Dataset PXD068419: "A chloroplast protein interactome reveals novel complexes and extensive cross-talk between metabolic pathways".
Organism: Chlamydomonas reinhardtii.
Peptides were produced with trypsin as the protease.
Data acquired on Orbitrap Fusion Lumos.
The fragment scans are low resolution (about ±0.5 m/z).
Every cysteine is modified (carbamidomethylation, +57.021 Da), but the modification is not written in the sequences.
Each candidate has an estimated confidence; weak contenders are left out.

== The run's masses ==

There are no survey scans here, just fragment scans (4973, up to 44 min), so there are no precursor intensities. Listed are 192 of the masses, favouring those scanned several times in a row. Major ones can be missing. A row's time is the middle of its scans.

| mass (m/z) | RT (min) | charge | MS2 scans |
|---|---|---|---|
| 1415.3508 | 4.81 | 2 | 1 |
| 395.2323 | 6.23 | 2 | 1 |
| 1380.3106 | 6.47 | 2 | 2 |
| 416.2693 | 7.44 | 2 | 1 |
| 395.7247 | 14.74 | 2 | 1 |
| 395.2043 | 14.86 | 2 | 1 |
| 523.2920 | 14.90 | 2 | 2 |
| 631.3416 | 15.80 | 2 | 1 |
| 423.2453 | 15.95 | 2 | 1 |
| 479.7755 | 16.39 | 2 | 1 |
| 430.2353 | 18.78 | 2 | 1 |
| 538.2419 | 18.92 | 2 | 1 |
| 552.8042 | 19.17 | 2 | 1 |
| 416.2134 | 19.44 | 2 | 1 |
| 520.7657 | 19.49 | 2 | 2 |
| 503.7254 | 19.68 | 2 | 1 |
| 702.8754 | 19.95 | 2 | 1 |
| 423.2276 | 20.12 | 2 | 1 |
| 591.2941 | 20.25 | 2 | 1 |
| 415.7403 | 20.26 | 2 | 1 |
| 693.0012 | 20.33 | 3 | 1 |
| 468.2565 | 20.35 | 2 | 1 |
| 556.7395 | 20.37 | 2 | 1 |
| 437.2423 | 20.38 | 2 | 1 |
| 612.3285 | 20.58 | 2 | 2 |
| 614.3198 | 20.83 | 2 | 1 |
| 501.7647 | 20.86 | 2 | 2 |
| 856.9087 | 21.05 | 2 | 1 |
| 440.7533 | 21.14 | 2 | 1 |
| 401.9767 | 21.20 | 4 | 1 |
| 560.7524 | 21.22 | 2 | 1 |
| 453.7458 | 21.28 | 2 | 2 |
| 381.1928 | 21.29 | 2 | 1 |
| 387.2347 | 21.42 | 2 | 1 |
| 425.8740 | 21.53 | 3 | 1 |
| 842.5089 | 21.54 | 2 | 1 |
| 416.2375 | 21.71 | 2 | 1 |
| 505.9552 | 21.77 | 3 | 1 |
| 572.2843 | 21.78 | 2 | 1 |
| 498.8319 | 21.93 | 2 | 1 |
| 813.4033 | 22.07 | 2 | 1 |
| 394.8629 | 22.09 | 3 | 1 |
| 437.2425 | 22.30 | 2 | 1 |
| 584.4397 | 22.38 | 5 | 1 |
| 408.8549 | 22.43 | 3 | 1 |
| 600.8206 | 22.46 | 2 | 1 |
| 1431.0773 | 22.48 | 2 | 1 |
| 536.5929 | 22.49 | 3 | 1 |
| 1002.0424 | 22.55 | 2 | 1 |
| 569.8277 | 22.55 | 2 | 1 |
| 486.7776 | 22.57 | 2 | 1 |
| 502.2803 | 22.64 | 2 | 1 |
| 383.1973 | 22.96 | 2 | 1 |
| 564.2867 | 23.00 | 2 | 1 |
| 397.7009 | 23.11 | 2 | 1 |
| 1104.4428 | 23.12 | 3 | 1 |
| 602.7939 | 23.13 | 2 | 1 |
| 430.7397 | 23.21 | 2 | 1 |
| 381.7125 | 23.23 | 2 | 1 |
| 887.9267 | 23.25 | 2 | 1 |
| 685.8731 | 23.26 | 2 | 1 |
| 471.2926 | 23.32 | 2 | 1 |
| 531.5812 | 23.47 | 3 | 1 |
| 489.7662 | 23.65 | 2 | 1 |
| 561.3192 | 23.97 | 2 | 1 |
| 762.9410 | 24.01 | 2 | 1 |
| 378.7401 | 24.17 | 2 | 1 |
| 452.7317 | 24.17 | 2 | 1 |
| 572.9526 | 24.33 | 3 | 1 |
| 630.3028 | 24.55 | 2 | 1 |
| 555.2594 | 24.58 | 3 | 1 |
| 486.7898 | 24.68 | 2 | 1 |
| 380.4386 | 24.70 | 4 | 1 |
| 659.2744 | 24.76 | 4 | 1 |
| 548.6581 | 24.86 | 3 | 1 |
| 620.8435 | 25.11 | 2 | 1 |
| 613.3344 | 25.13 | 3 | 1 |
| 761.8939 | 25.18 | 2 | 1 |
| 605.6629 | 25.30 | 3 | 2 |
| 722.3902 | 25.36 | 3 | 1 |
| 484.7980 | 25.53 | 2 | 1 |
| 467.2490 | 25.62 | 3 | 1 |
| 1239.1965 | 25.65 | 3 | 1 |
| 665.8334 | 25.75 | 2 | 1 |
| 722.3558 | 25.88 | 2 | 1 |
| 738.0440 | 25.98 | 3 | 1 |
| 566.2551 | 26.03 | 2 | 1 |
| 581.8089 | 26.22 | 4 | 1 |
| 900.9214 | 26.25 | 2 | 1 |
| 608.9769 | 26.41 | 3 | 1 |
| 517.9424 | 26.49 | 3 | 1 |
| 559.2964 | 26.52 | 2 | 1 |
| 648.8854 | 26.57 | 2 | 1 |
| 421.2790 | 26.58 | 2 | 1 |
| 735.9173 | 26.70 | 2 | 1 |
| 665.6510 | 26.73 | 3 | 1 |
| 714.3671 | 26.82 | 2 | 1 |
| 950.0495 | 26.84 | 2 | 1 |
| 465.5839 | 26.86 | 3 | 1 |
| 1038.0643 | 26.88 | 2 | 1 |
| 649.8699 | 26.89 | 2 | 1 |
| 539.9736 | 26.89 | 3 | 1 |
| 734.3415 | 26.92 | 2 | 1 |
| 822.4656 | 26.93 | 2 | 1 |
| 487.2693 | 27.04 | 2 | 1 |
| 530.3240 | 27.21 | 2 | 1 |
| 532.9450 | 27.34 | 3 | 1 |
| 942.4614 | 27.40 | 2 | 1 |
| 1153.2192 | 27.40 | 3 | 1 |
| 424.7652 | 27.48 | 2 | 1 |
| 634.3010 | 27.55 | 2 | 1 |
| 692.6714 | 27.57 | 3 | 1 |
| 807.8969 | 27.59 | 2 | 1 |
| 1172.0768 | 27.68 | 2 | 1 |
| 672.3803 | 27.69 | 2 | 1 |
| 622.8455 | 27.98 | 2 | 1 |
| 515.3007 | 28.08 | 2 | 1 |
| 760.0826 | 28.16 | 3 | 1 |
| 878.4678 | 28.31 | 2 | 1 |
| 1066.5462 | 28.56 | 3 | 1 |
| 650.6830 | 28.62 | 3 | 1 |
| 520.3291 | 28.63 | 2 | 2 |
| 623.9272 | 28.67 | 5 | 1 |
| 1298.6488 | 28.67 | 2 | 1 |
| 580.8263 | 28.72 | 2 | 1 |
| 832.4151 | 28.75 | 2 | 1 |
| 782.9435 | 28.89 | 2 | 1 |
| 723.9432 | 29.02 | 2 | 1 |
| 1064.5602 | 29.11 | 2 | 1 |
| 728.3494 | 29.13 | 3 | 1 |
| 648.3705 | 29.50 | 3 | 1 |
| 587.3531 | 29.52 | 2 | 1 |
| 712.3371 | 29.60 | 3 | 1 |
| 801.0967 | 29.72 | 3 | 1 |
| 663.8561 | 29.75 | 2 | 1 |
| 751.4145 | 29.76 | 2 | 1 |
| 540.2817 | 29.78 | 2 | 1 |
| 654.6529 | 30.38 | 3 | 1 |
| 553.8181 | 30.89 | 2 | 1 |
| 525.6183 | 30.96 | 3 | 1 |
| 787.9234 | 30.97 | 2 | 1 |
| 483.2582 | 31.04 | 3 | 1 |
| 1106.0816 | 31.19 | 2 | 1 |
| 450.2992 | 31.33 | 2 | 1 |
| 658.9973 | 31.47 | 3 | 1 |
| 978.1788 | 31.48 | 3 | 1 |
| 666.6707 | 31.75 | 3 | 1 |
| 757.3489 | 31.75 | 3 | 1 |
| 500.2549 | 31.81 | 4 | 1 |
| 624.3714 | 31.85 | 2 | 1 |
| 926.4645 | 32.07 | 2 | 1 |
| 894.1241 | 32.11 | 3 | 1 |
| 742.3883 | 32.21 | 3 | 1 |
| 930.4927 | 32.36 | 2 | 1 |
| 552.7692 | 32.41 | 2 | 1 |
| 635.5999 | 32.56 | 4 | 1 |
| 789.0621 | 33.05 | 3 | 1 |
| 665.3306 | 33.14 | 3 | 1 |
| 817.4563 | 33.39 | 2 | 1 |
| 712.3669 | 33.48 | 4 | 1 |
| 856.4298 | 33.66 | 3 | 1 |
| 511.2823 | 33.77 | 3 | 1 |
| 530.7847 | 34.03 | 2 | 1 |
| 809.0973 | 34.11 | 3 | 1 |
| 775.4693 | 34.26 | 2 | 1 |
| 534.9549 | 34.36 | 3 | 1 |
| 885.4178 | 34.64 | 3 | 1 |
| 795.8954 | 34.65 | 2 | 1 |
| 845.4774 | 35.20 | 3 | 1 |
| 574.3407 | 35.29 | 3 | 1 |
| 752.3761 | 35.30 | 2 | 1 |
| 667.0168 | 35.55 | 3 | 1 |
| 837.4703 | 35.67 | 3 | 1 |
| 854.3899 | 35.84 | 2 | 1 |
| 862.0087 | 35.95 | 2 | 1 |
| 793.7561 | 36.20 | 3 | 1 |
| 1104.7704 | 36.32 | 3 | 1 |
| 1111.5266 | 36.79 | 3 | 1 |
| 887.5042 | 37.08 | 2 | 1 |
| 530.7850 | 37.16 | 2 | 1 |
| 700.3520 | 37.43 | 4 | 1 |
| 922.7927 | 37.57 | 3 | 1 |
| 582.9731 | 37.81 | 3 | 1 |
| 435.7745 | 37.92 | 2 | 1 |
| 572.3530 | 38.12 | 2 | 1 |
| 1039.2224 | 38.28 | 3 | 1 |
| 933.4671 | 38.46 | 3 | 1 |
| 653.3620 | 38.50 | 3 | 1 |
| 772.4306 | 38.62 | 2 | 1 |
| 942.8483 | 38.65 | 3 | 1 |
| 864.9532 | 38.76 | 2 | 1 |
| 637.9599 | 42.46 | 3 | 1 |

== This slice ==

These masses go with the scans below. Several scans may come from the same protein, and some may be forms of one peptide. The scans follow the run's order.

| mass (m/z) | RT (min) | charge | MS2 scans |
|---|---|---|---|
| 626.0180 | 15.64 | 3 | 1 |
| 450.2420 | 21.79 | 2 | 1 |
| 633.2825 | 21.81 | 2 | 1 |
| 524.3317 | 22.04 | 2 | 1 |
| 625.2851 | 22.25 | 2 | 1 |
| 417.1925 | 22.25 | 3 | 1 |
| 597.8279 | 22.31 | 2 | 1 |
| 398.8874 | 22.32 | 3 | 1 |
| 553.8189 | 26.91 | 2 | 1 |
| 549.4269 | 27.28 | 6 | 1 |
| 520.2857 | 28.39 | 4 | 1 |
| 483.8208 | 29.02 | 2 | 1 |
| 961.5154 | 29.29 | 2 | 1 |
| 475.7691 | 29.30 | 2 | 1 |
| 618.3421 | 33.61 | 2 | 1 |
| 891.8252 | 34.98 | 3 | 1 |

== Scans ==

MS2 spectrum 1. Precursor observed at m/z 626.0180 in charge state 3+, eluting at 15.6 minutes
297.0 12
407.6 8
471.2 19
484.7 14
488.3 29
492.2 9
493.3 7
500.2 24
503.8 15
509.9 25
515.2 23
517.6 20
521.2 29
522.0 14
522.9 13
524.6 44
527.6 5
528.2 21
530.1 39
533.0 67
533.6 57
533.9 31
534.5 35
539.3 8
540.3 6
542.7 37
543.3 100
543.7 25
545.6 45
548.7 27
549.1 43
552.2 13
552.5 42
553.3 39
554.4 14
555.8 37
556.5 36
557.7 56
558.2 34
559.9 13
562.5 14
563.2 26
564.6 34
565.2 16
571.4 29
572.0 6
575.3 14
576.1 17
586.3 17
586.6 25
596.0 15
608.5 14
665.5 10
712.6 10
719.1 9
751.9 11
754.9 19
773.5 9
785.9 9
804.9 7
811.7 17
Proposed peptide: none found

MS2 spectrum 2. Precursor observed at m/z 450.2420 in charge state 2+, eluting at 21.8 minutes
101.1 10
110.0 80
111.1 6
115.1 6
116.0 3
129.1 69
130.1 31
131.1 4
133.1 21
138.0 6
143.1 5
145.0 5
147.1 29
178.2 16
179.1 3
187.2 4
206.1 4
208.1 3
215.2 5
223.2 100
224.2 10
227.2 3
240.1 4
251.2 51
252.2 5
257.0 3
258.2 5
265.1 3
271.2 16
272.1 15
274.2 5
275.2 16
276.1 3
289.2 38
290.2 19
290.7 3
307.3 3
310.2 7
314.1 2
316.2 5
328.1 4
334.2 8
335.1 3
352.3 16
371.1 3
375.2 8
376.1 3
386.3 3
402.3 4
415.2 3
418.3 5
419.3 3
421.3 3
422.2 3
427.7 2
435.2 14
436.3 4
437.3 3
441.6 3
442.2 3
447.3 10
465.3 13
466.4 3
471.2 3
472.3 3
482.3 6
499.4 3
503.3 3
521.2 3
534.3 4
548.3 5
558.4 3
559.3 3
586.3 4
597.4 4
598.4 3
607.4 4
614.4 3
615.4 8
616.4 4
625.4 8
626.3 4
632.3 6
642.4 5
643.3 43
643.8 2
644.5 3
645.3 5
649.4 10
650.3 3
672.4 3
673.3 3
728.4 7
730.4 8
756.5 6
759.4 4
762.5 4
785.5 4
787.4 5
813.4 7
Proposed peptide: HITLCKQ (prob. 0.99)
Labelled peaks:
ion	m/z
y1 +Q	147.1
y2 +K	275.2
y3 +C	435.2
y4 +L	548.3
y5 +T	649.4
y6 +I	762.5
b2 +HI	251.2
b3 +T	352.3
b4 +L	465.3
b5 +C	625.4
y1-H2O	129.1
y2-NH3	258.2
y3-NH3	418.3
y5-NH3	632.3
b3-H2O	334.2
b4-H2O	447.3
b5-H2O	607.4
a2	223.2
y3 13C	436.3
b4 13C	466.4
b5 13C	626.3
y5 13C	650.3

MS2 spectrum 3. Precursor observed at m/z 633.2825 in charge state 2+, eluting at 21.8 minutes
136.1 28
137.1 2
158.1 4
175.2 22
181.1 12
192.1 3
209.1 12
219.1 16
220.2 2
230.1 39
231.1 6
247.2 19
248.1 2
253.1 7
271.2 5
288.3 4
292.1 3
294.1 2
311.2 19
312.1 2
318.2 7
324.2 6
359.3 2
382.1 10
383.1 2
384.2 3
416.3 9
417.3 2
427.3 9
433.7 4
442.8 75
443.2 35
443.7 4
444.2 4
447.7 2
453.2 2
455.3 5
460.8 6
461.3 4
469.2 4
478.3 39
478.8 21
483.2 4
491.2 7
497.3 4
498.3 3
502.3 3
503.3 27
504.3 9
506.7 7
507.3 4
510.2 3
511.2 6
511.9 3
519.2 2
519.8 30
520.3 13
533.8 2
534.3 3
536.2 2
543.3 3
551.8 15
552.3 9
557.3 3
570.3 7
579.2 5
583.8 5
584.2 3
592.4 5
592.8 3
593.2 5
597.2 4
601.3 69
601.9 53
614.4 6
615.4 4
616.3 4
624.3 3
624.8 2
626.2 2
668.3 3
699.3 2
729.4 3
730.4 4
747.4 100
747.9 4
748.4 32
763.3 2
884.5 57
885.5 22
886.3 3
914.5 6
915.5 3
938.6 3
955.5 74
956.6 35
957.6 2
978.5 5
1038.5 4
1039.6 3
Proposed peptide: YM(+15.99)AHDESGALR (prob. 0.99)
Labelled peaks:
ion	m/z
y1 +R	175.2
y2 +L	288.3
y3 +A	359.3
y4 +G	416.3
y5 +S	503.3
y7 +DE	747.4
y8 +H	884.5
y8++	442.8
y9 +A	955.5
y9++	478.3
y10++ +M(+15.99)	551.8
b2 +YM(+15.99)	311.2
b3 +A	382.1
b6 +HDE	763.3
b9 +SGA	978.5
y1-NH3	158.1
y6-H2O	614.4
y7-H2O	729.4
y7-NH3	730.4
b5-H2O	616.3
a4	491.2
b3 13C	383.1
y4 13C	417.3
y5 13C	504.3
y8 13C	885.5
y9 13C	956.6

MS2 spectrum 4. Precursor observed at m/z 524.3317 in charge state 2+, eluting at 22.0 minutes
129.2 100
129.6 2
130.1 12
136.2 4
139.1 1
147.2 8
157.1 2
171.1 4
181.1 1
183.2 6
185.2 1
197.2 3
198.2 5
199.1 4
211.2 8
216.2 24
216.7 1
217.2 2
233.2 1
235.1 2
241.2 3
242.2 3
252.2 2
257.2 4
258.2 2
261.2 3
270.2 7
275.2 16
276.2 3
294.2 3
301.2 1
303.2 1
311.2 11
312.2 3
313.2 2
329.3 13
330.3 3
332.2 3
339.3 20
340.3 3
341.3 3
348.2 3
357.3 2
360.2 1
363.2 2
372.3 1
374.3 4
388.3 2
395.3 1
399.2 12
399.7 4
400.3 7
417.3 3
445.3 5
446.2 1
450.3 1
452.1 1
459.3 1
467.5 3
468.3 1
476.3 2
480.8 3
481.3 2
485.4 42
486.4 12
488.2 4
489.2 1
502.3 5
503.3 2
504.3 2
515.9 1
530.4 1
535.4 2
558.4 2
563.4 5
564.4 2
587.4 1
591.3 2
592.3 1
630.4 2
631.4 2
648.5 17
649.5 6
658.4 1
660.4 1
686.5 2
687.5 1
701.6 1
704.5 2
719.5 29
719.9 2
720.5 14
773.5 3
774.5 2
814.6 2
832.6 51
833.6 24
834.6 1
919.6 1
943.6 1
Proposed peptide: SKLAYPIKK (prob. 0.99)
Labelled peaks:
ion	m/z
y1 +K	147.2
y2 +K	275.2
y3 +I	388.3
y4 +P	485.4
y5 +Y	648.5
y6 +A	719.5
y7 +L	832.6
y8++ +K	480.8
b2 +SK	216.2
b3 +L	329.3
b5 +AY	563.4
b7 +PI	773.5
y1-H2O	129.2
y2-H2O	257.2
y5-H2O	630.4
b2-H2O	198.2
b3-H2O	311.2
a5	535.4
Y immonium	136.2
y4 13C	486.4
b5 13C	564.4
y5 13C	649.5
y7 13C	833.6

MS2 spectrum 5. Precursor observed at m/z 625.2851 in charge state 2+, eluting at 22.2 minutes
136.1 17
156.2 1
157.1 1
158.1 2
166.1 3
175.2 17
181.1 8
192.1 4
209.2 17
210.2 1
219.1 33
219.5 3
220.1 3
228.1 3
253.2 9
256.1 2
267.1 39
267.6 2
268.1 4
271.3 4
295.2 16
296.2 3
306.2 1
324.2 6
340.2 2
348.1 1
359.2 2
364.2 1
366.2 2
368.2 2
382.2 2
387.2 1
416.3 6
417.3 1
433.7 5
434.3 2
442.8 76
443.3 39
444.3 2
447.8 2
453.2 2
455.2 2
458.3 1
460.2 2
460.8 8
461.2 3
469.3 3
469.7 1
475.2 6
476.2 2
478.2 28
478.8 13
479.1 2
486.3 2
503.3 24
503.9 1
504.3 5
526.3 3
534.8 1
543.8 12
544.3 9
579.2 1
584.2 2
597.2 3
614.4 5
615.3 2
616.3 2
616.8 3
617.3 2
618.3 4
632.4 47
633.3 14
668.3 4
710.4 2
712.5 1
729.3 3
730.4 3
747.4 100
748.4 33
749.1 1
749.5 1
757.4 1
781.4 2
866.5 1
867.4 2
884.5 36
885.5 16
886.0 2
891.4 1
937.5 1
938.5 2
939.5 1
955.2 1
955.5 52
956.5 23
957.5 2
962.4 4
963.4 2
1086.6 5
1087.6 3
Relative to scan 3, the neutral mass is about 15.99 Da lighter. Recurring here: scan 3's y1, y4, y7, y8, y8++, y9 and y9++. Moved by the same mass, divided by the ion's charge: that scan's b2 to 295.2, b3 to 366.2, b9 to 962.4, y10++ to 543.8.
Proposed peptide: YMAHDESGALR (prob. 0.99)
Labelled peaks:
ion	m/z
y1 +R	175.2
y4 +GAL	416.3
y6 +ES	632.4
y7 +D	747.4
y8 +H	884.5
y8++	442.8
y9 +A	955.5
y9++	478.2
y10 +M	1086.6
y10++	543.8
b2 +YM	295.2
b3 +A	366.2
b5 +HD	618.3
b9	962.4
y2-NH3	271.3
y6-H2O	614.4
y7-NH3	730.4
y8-NH3	867.4
a2	267.1
a4	475.2
y5 or b4	503.3
prec-H2O++	616.3
y4 13C	417.3
y6 13C	633.3
y7 13C	748.4
y8 13C	885.5
y9 13C	956.5
b9 13C	963.4
y10 13C	1087.6

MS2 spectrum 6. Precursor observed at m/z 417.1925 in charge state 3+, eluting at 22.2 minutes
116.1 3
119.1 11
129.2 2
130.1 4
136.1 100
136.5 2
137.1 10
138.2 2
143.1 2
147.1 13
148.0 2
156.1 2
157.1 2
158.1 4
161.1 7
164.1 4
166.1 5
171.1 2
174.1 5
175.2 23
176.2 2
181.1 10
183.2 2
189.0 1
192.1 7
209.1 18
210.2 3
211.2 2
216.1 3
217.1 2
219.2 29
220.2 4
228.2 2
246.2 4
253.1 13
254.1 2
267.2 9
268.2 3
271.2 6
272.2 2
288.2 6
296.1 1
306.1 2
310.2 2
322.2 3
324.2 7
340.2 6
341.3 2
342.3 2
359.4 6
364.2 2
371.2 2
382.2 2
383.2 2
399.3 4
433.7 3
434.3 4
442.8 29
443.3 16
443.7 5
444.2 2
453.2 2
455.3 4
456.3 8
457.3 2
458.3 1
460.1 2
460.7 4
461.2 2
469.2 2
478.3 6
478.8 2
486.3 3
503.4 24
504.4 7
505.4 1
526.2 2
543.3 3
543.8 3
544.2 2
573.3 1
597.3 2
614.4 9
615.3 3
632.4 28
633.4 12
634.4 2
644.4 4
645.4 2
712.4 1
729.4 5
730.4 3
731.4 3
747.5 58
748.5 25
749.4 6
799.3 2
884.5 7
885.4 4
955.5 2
Same neutral mass as scan 5, at another charge and at about the same time. Recurring here: that scan's y1, y6, y7, y8, y8++ and y9.
Proposed peptide: YMAHDESGALR (prob. 0.99)
Labelled peaks:
ion	m/z
y1 +R	175.2
y2 +L	288.2
y3 +A	359.4
y6 +ESG	632.4
y7 +D	747.5
y8 +H	884.5
y8++	442.8
y9 +A	955.5
y4-NH3	399.3
y6-H2O	614.4
a2	267.2
y5 or b4	503.4
Y immonium	136.1
y6-H2O 13C	615.3
y6 13C	633.4
y7 13C	748.5
y8 13C	885.4

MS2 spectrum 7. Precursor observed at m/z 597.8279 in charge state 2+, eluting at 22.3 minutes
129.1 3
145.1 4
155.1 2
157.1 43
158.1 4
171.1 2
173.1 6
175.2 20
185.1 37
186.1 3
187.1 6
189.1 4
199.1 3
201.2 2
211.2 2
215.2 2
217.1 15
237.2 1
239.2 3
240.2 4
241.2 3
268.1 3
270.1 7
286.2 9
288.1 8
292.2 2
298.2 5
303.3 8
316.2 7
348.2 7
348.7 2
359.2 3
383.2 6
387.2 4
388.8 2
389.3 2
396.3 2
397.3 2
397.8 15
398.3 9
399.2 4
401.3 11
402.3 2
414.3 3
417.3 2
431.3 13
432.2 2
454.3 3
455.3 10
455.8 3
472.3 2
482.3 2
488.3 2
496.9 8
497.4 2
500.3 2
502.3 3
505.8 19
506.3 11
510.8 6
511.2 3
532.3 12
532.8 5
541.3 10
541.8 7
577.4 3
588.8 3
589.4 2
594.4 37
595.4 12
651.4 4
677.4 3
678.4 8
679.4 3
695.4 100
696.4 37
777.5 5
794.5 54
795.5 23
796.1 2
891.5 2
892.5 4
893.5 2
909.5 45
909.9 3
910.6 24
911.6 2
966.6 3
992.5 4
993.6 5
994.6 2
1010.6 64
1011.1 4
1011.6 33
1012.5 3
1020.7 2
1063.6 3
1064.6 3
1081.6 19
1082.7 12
Proposed peptide: LATDVTYQKR (prob. 0.99)
Labelled peaks:
ion	m/z
y1 +R	175.2
y2 +K	303.3
y3 +Q	431.3
y4 +Y	594.4
y5 +T	695.4
y6 +V	794.5
y6++	397.8
y7 +D	909.5
y7++	455.3
y8 +T	1010.6
y8++	505.8
y9 +A	1081.6
y9++	541.3
b2 +LA	185.1
b3 +T	286.2
b4 +D	401.3
b5 +V	500.3
b9	1020.7
y3-NH3	414.3
y4-NH3	577.4
y5-H2O	677.4
y5-NH3	678.4
y6-NH3	777.5
y7-H2O	891.5
y8-NH3	993.6
y9-H2O	1063.6
y9-NH3	1064.6
y9-H2O++	532.3
b3-H2O	268.1
b4-H2O	383.2
b5-H2O	482.3
a2 or y1-H2O	157.1
b4 13C	402.3
y3 13C	432.2
y4 13C	595.4
y5-NH3 13C	679.4
y5 13C	696.4
y6 13C	795.5
y8-NH3 13C	994.6
y9 13C	1082.7

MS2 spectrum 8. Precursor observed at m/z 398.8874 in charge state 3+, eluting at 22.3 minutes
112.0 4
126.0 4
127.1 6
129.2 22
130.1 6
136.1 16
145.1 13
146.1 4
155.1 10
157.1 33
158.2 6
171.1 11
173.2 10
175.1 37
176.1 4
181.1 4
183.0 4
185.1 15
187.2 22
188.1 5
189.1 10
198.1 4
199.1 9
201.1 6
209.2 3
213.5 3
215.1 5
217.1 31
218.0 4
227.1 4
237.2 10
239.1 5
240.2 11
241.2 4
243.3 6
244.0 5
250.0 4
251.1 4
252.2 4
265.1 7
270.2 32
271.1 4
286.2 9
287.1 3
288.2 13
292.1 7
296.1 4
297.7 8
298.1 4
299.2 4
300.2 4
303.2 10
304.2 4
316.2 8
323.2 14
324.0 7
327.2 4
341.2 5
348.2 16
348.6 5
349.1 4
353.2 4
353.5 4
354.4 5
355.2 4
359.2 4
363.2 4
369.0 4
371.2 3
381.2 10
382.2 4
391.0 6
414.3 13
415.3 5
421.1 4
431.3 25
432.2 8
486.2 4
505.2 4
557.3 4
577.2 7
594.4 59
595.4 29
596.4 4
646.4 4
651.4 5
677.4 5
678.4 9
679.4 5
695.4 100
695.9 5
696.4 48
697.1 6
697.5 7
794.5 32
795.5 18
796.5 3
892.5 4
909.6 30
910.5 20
The same neutral mass as scan 7, in a different charge state and at about the same time. Shared peaks include that scan's b3, y1, y2, y3, y4, y5, y6 and y7.
Proposed peptide: LATDVTYQKR (prob. 0.99)
Labelled peaks:
ion	m/z
y1 +R	175.1
y2 +K	303.2
y3 +Q	431.3
y4 +Y	594.4
y5 +T	695.4
y5++	348.2
y6 +V	794.5
y7 +D	909.6
b2 +LA	185.1
b3 +T	286.2
b8	892.5
y3-NH3	414.3
y5-NH3	678.4
a2 or y1-H2O	157.1
Y immonium	136.1
y3-NH3 13C	415.3
y3 13C	432.2
y4 13C	595.4
y5-NH3 13C	679.4
y6 13C	795.5
y7 13C	910.5

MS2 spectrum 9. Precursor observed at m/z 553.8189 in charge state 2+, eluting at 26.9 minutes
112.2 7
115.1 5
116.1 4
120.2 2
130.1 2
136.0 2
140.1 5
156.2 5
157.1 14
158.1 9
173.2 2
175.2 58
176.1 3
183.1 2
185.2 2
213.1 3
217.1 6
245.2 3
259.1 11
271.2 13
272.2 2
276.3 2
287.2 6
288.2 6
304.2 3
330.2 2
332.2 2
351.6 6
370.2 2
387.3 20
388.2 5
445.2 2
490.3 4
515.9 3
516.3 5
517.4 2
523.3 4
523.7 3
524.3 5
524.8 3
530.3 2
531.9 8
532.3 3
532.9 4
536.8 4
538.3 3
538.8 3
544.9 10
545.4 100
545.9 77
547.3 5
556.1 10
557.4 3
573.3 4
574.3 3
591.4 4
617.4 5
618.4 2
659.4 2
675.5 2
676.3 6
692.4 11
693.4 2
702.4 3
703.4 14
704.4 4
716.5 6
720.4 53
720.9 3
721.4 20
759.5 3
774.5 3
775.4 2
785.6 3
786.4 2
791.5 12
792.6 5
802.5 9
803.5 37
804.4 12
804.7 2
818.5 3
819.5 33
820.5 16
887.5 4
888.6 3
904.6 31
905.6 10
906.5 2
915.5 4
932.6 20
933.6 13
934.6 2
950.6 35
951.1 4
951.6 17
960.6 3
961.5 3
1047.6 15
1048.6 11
Proposed peptide: RFSVTEVLR (prob. 0.99)
Labelled peaks:
ion	m/z
y1 +R	175.2
y2 +L	288.2
y3 +V	387.3
y4 +E	516.3
y5 +T	617.4
y6 +V	716.5
y7 +S	803.5
y8 +F	950.6
b2 +RF	304.2
b4 +SV	490.3
b5 +T	591.4
b6 +E	720.4
b7 +V	819.5
b8 +L	932.6
y1-H2O	157.1
y2-NH3	271.2
y7-H2O	785.6
b2-NH3	287.2
b5-H2O	573.3
b6-H2O	702.4
b6-NH3	703.4
b7-NH3	802.5
b8-NH3	915.5
a2	276.3
a6	692.4
a7	791.5
a8	904.6
prec-H2O++	544.9
F immonium	120.2
y3 13C	388.2
y5 13C	618.4
b6-NH3 13C	704.4
y7 13C	804.4
b7 13C	820.5
b8 13C	933.6

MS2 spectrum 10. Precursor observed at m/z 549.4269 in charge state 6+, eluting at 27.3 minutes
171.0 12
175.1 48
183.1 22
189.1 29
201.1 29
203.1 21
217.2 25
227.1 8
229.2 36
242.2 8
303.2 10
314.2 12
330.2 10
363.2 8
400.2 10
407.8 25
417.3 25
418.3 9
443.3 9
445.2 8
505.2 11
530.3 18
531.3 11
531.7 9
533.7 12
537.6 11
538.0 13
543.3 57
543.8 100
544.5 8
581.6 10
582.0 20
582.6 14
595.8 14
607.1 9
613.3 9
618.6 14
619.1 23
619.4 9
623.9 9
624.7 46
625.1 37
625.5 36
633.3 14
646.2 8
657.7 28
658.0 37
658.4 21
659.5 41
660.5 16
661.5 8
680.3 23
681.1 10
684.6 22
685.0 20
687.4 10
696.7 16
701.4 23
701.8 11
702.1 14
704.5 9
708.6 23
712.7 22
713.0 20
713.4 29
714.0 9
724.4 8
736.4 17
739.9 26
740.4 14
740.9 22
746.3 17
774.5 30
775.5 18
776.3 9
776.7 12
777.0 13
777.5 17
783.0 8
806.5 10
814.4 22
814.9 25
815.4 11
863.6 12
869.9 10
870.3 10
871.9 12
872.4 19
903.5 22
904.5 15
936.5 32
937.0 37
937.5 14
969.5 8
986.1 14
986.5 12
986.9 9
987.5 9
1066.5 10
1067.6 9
Proposed peptide: none found

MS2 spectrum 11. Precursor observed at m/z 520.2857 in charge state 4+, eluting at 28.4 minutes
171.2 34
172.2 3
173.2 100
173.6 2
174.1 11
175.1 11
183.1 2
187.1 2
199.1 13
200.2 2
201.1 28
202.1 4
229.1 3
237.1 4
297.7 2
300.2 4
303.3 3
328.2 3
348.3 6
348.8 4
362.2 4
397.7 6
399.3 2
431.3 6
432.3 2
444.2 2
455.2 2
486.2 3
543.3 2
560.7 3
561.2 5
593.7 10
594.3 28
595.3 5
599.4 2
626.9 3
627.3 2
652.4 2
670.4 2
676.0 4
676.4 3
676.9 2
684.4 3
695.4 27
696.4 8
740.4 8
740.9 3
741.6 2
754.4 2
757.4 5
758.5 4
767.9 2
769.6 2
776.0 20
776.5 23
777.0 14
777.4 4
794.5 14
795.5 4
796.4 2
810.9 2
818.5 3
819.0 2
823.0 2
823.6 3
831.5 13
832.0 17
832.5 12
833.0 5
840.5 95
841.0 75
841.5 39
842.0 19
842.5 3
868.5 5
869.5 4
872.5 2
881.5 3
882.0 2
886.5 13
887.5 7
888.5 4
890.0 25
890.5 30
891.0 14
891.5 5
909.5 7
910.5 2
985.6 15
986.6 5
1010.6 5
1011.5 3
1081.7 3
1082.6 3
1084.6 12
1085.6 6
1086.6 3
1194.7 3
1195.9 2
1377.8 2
Compared with scan 7, the neutral mass is about 883.47 Da heavier. Recurring here: scan 7's y3, y4, y5, y6, y6++, y7, y8 and y9.
Proposed peptide: TVVVEAERLATDVTYQKR (prob. 0.99)
Labelled peaks:
ion	m/z
y1 +R	175.1
y2 +K	303.3
y3 +Q	431.3
y4 +Y	594.3
y4++	297.7
y5 +T	695.4
y6 +V	794.5
y6++	397.7
y7 +D	909.5
y8 +T	1010.6
y9 +A	1081.7
y10 +L	1194.7
y11++ +R	676.0
y12++ +E	740.4
y13++ +A	776.0
y14++ +E	840.5
y15++ +V	890.0
y15+++	593.7
b2 +TV	201.1
b3 +V	300.2
b4 +V	399.3
b6 +EA	599.4
y14-H2O++	831.5
b2-H2O	183.1
a2	173.2
y3 13C	432.3
y4 13C	595.3
y5 13C	696.4
y6 13C	795.5
y7 13C	910.5
y8 13C	1011.5

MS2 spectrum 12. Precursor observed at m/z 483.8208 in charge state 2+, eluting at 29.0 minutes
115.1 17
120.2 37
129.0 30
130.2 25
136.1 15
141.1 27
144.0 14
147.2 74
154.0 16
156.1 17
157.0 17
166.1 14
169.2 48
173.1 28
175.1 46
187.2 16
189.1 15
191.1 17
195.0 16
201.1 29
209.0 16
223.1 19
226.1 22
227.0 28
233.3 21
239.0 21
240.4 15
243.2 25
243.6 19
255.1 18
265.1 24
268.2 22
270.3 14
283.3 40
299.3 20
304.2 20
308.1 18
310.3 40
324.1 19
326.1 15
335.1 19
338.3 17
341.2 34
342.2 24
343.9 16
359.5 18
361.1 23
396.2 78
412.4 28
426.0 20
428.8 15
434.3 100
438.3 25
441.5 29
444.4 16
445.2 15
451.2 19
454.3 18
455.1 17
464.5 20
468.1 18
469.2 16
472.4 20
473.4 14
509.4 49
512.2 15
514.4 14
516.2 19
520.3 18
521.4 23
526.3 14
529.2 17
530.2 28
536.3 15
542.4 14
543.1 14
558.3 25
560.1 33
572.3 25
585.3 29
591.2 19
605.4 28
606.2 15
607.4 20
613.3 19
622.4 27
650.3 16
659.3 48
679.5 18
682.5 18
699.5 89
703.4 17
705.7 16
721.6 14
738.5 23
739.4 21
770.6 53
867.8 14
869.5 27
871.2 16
Proposed peptide: VPANLLLVK (prob. 0.99)
Labelled peaks:
ion	m/z
y1 +K	147.2
y3 +LV	359.5
y4 +L	472.4
y6 +NL	699.5
y7 +A	770.6
y8 +P	867.8
y8++	434.3
b3 +VPA	268.2
b7	721.6
y3-H2O	341.2
a2	169.2

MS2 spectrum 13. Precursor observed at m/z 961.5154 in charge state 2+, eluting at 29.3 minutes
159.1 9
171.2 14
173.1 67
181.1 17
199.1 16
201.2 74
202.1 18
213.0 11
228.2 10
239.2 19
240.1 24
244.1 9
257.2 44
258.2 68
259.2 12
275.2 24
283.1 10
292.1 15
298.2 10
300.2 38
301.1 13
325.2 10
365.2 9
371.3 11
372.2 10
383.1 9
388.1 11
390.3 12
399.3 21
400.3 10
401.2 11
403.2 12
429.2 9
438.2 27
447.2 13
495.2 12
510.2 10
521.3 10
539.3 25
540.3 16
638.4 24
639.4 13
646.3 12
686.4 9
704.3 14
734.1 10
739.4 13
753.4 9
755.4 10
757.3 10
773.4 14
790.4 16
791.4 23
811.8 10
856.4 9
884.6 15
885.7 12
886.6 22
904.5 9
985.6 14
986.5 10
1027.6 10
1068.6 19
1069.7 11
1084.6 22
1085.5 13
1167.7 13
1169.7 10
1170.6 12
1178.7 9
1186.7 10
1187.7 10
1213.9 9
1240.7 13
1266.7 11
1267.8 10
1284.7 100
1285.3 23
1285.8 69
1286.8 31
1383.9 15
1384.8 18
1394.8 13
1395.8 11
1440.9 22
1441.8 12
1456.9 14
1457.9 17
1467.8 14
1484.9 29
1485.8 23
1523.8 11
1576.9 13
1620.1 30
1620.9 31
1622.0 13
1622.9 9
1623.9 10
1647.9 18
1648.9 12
Relative to scan 11, the neutral mass is about 156.10 Da lighter. Recurring here: that scan's b2, b3 and b4. Shifted by that mass: scan 11's y3 to 275.2 (y2 here), y4 to 438.2 (y3 here), y5 to 539.3 (y4 here), y6 to 638.4 (y5 here), y7 to 753.4 (y6 here).
Proposed peptide: TVVVEAERLATDVTYQK (prob. 0.99)
Labelled peaks:
ion	m/z
y2 +QK	275.2
y3 +Y	438.2
y4 +T	539.3
y5 +V	638.4
y6 +D	753.4
y12	1394.8
y13 +E	1523.8
y14 +V	1622.9
b2 +TV	201.2
b3 +V	300.2
b4 +V	399.3
b8	884.6
b10 +LA	1068.6
b11 +T	1169.7
b12 +D	1284.7
b13 +V	1383.9
b14 +T	1484.9
b15 +Y	1647.9
y2-H2O	257.2
y2-NH3	258.2
y4-H2O	521.3
b5-H2O	510.2
b12-H2O	1266.7
b14-NH3	1467.8
a2	173.1
a4	371.3
y5 13C	639.4
b10 13C	1069.7
b12-H2O 13C	1267.8
y12 13C	1395.8
b14 13C	1485.8
y14 13C	1623.9
b15 13C	1648.9

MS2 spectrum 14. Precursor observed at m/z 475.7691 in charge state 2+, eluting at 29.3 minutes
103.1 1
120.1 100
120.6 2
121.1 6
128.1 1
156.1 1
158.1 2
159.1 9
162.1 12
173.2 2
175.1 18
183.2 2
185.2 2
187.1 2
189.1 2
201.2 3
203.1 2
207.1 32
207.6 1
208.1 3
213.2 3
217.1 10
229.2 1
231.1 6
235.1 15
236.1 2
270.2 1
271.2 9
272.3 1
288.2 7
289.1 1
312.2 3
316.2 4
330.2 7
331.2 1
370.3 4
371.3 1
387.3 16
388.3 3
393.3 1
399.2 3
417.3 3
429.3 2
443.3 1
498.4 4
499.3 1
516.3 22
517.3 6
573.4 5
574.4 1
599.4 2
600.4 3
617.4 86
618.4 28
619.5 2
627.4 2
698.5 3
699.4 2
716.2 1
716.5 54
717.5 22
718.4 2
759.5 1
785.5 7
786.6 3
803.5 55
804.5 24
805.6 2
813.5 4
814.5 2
Relative to scan 9, the neutral mass is about 156.10 Da lighter. The peaks in common include scan 9's y1, y2, y3, y4, y5, y6 and y7.
Proposed peptide: FSVTEVLR (prob. 0.99)
Labelled peaks:
ion	m/z
y1 +R	175.1
y2 +L	288.2
y3 +V	387.3
y4 +E	516.3
y5 +T	617.4
y6 +V	716.5
y7 +S	803.5
b2 +FS	235.1
y1-NH3	158.1
y2-NH3	271.2
y3-NH3	370.3
y4-H2O	498.4
y5-H2O	599.4
y5-NH3	600.4
y6-H2O	698.5
y7-H2O	785.5
b2-H2O	217.1
b3-H2O	316.2
b4-H2O	417.3
a2	207.1
y3-NH3 13C	371.3
y3 13C	388.3
y4 13C	517.3
y5 13C	618.4
y6 13C	717.5
y7-H2O 13C	786.6
y7 13C	804.5

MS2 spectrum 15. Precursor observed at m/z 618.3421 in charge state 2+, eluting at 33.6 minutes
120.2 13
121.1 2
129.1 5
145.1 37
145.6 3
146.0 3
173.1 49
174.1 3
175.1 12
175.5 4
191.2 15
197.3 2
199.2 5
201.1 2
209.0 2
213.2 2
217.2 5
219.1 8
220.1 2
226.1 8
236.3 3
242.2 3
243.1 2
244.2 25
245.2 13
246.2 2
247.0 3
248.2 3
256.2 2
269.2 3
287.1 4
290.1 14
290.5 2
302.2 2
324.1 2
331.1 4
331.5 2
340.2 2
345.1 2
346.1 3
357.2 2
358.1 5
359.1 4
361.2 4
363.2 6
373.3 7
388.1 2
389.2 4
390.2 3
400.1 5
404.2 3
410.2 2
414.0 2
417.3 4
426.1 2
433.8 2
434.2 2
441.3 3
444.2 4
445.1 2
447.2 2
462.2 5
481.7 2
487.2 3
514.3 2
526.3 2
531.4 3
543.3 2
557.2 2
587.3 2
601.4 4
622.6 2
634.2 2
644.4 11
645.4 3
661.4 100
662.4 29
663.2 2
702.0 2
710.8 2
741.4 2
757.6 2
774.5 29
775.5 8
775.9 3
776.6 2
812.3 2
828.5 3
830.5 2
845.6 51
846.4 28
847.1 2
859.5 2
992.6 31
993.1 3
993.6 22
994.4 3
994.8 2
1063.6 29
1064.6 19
Proposed peptide: TAAFALPFLER (prob. 0.99)
Labelled peaks:
ion	m/z
y1 +R	175.1
y3 +LE	417.3
y5 +PF	661.4
y6 +L	774.5
y7 +A	845.6
y8 +F	992.6
y9 +A	1063.6
b2 +TA	173.1
b3 +A	244.2
y6-NH3	757.6
y7-NH3	828.5
b3-H2O	226.1
b5-H2O	444.2
a2	145.1
a4	363.2
a5	434.2
y5-NH3 or a7	644.4
F immonium	120.2
y5 13C	662.4
y6 13C	775.5
y7 13C	846.4
y9 13C	1064.6

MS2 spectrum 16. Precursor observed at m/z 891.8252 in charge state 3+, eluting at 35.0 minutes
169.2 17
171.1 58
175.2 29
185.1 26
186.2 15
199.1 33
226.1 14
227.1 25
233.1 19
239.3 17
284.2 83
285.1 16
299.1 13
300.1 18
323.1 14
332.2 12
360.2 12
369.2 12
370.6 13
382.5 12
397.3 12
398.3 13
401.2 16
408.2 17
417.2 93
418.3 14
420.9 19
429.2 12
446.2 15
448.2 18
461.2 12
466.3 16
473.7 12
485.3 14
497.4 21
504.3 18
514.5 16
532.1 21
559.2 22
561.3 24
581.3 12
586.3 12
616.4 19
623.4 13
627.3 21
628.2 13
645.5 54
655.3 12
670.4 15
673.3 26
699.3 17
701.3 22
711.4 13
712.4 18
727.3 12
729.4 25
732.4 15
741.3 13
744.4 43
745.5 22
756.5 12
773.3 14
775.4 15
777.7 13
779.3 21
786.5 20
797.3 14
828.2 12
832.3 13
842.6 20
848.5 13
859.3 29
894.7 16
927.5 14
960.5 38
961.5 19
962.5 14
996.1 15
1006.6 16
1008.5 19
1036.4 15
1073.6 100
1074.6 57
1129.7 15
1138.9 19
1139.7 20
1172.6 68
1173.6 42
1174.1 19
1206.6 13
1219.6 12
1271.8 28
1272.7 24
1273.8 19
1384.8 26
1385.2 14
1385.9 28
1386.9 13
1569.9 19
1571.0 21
Proposed peptide: VALINYGPEFGKLVVITDVIDQNR (prob. 0.99)
Labelled peaks:
ion	m/z
y1 +R	175.2
y3 +QN	417.2
y4 +D	532.1
y6 +VI	744.4
y8 +TD	960.5
y9 +I	1073.6
y10 +V	1172.6
y11 +V	1271.8
y12 +L	1384.8
y14 +GK	1569.9
b2 +VA	171.1
b3 +L	284.2
b4 +I	397.3
b4++	199.1
y5 or b12++	645.5
y3 13C	418.3
y6 13C	745.5
y8 13C	961.5
y9 13C	1074.6
y10 13C	1173.6
y11 13C	1272.7
y14 13C	1571.0

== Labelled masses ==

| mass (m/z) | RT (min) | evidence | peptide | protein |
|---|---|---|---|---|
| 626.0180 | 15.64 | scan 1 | unknown | - |
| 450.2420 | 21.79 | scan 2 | HITLCKQ | Uncharacterized protein (A8J5Y7) |
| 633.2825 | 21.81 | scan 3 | YM(+15.99)AHDESGALR | Small ribosomal subunit protein uS17c (A8JGS2) |
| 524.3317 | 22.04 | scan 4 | SKLAYPIKK | Uncharacterized protein (A8J5Y7) |
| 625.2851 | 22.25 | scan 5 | YMAHDESGALR | Small ribosomal subunit protein uS17c (A8JGS2) |
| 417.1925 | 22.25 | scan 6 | YMAHDESGALR | Small ribosomal subunit protein uS17c (A8JGS2) |
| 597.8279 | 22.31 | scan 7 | LATDVTYQKR | Small ribosomal subunit protein uS17c (A8JGS2) |
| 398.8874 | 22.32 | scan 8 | LATDVTYQKR | Small ribosomal subunit protein uS17c (A8JGS2) |
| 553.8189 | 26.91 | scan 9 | RFSVTEVLR | Small ribosomal subunit protein uS17c (A8JGS2) |
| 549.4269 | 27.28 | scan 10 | unknown | - |
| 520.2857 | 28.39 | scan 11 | TVVVEAERLATDVTYQKR | Small ribosomal subunit protein uS17c (A8JGS2) |
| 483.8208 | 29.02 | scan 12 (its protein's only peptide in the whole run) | VPANLLLVK | Enoyl reductase (ER) domain-containing protein (A0A2K3CVJ6) (rests on one peptide) |
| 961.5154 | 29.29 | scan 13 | TVVVEAERLATDVTYQK | Small ribosomal subunit protein uS17c (A8JGS2) |
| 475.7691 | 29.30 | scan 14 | FSVTEVLR | Small ribosomal subunit protein uS17c (A8JGS2) |
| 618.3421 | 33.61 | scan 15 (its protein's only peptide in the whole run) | TAAFALPFLER | DEAD-box ATP-dependent RNA helicase 28 (A0A2K3D959) (rests on one peptide) |
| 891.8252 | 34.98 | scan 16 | VALINYGPEFGKLVVITDVIDQNR | Large ribosomal subunit protein eL14 domain-containing protein (A8IQE3) |

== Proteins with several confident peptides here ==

- Scans 2 and 4: 2 peptides of Uncharacterized protein (CHLRE_12g520600v5, A8J5Y7). These scans cover residues 118-126 and 165-171 of its 171 residues.
- Scans 3, 5, 6, 7, 8, 9, 11, 13 and 14: 6 peptides of Small ribosomal subunit protein uS17c (CHLRE_02g118950v5, A8JGS2). These scans cover residues 42-59, 66-76 and 94-102 of its 105 residues.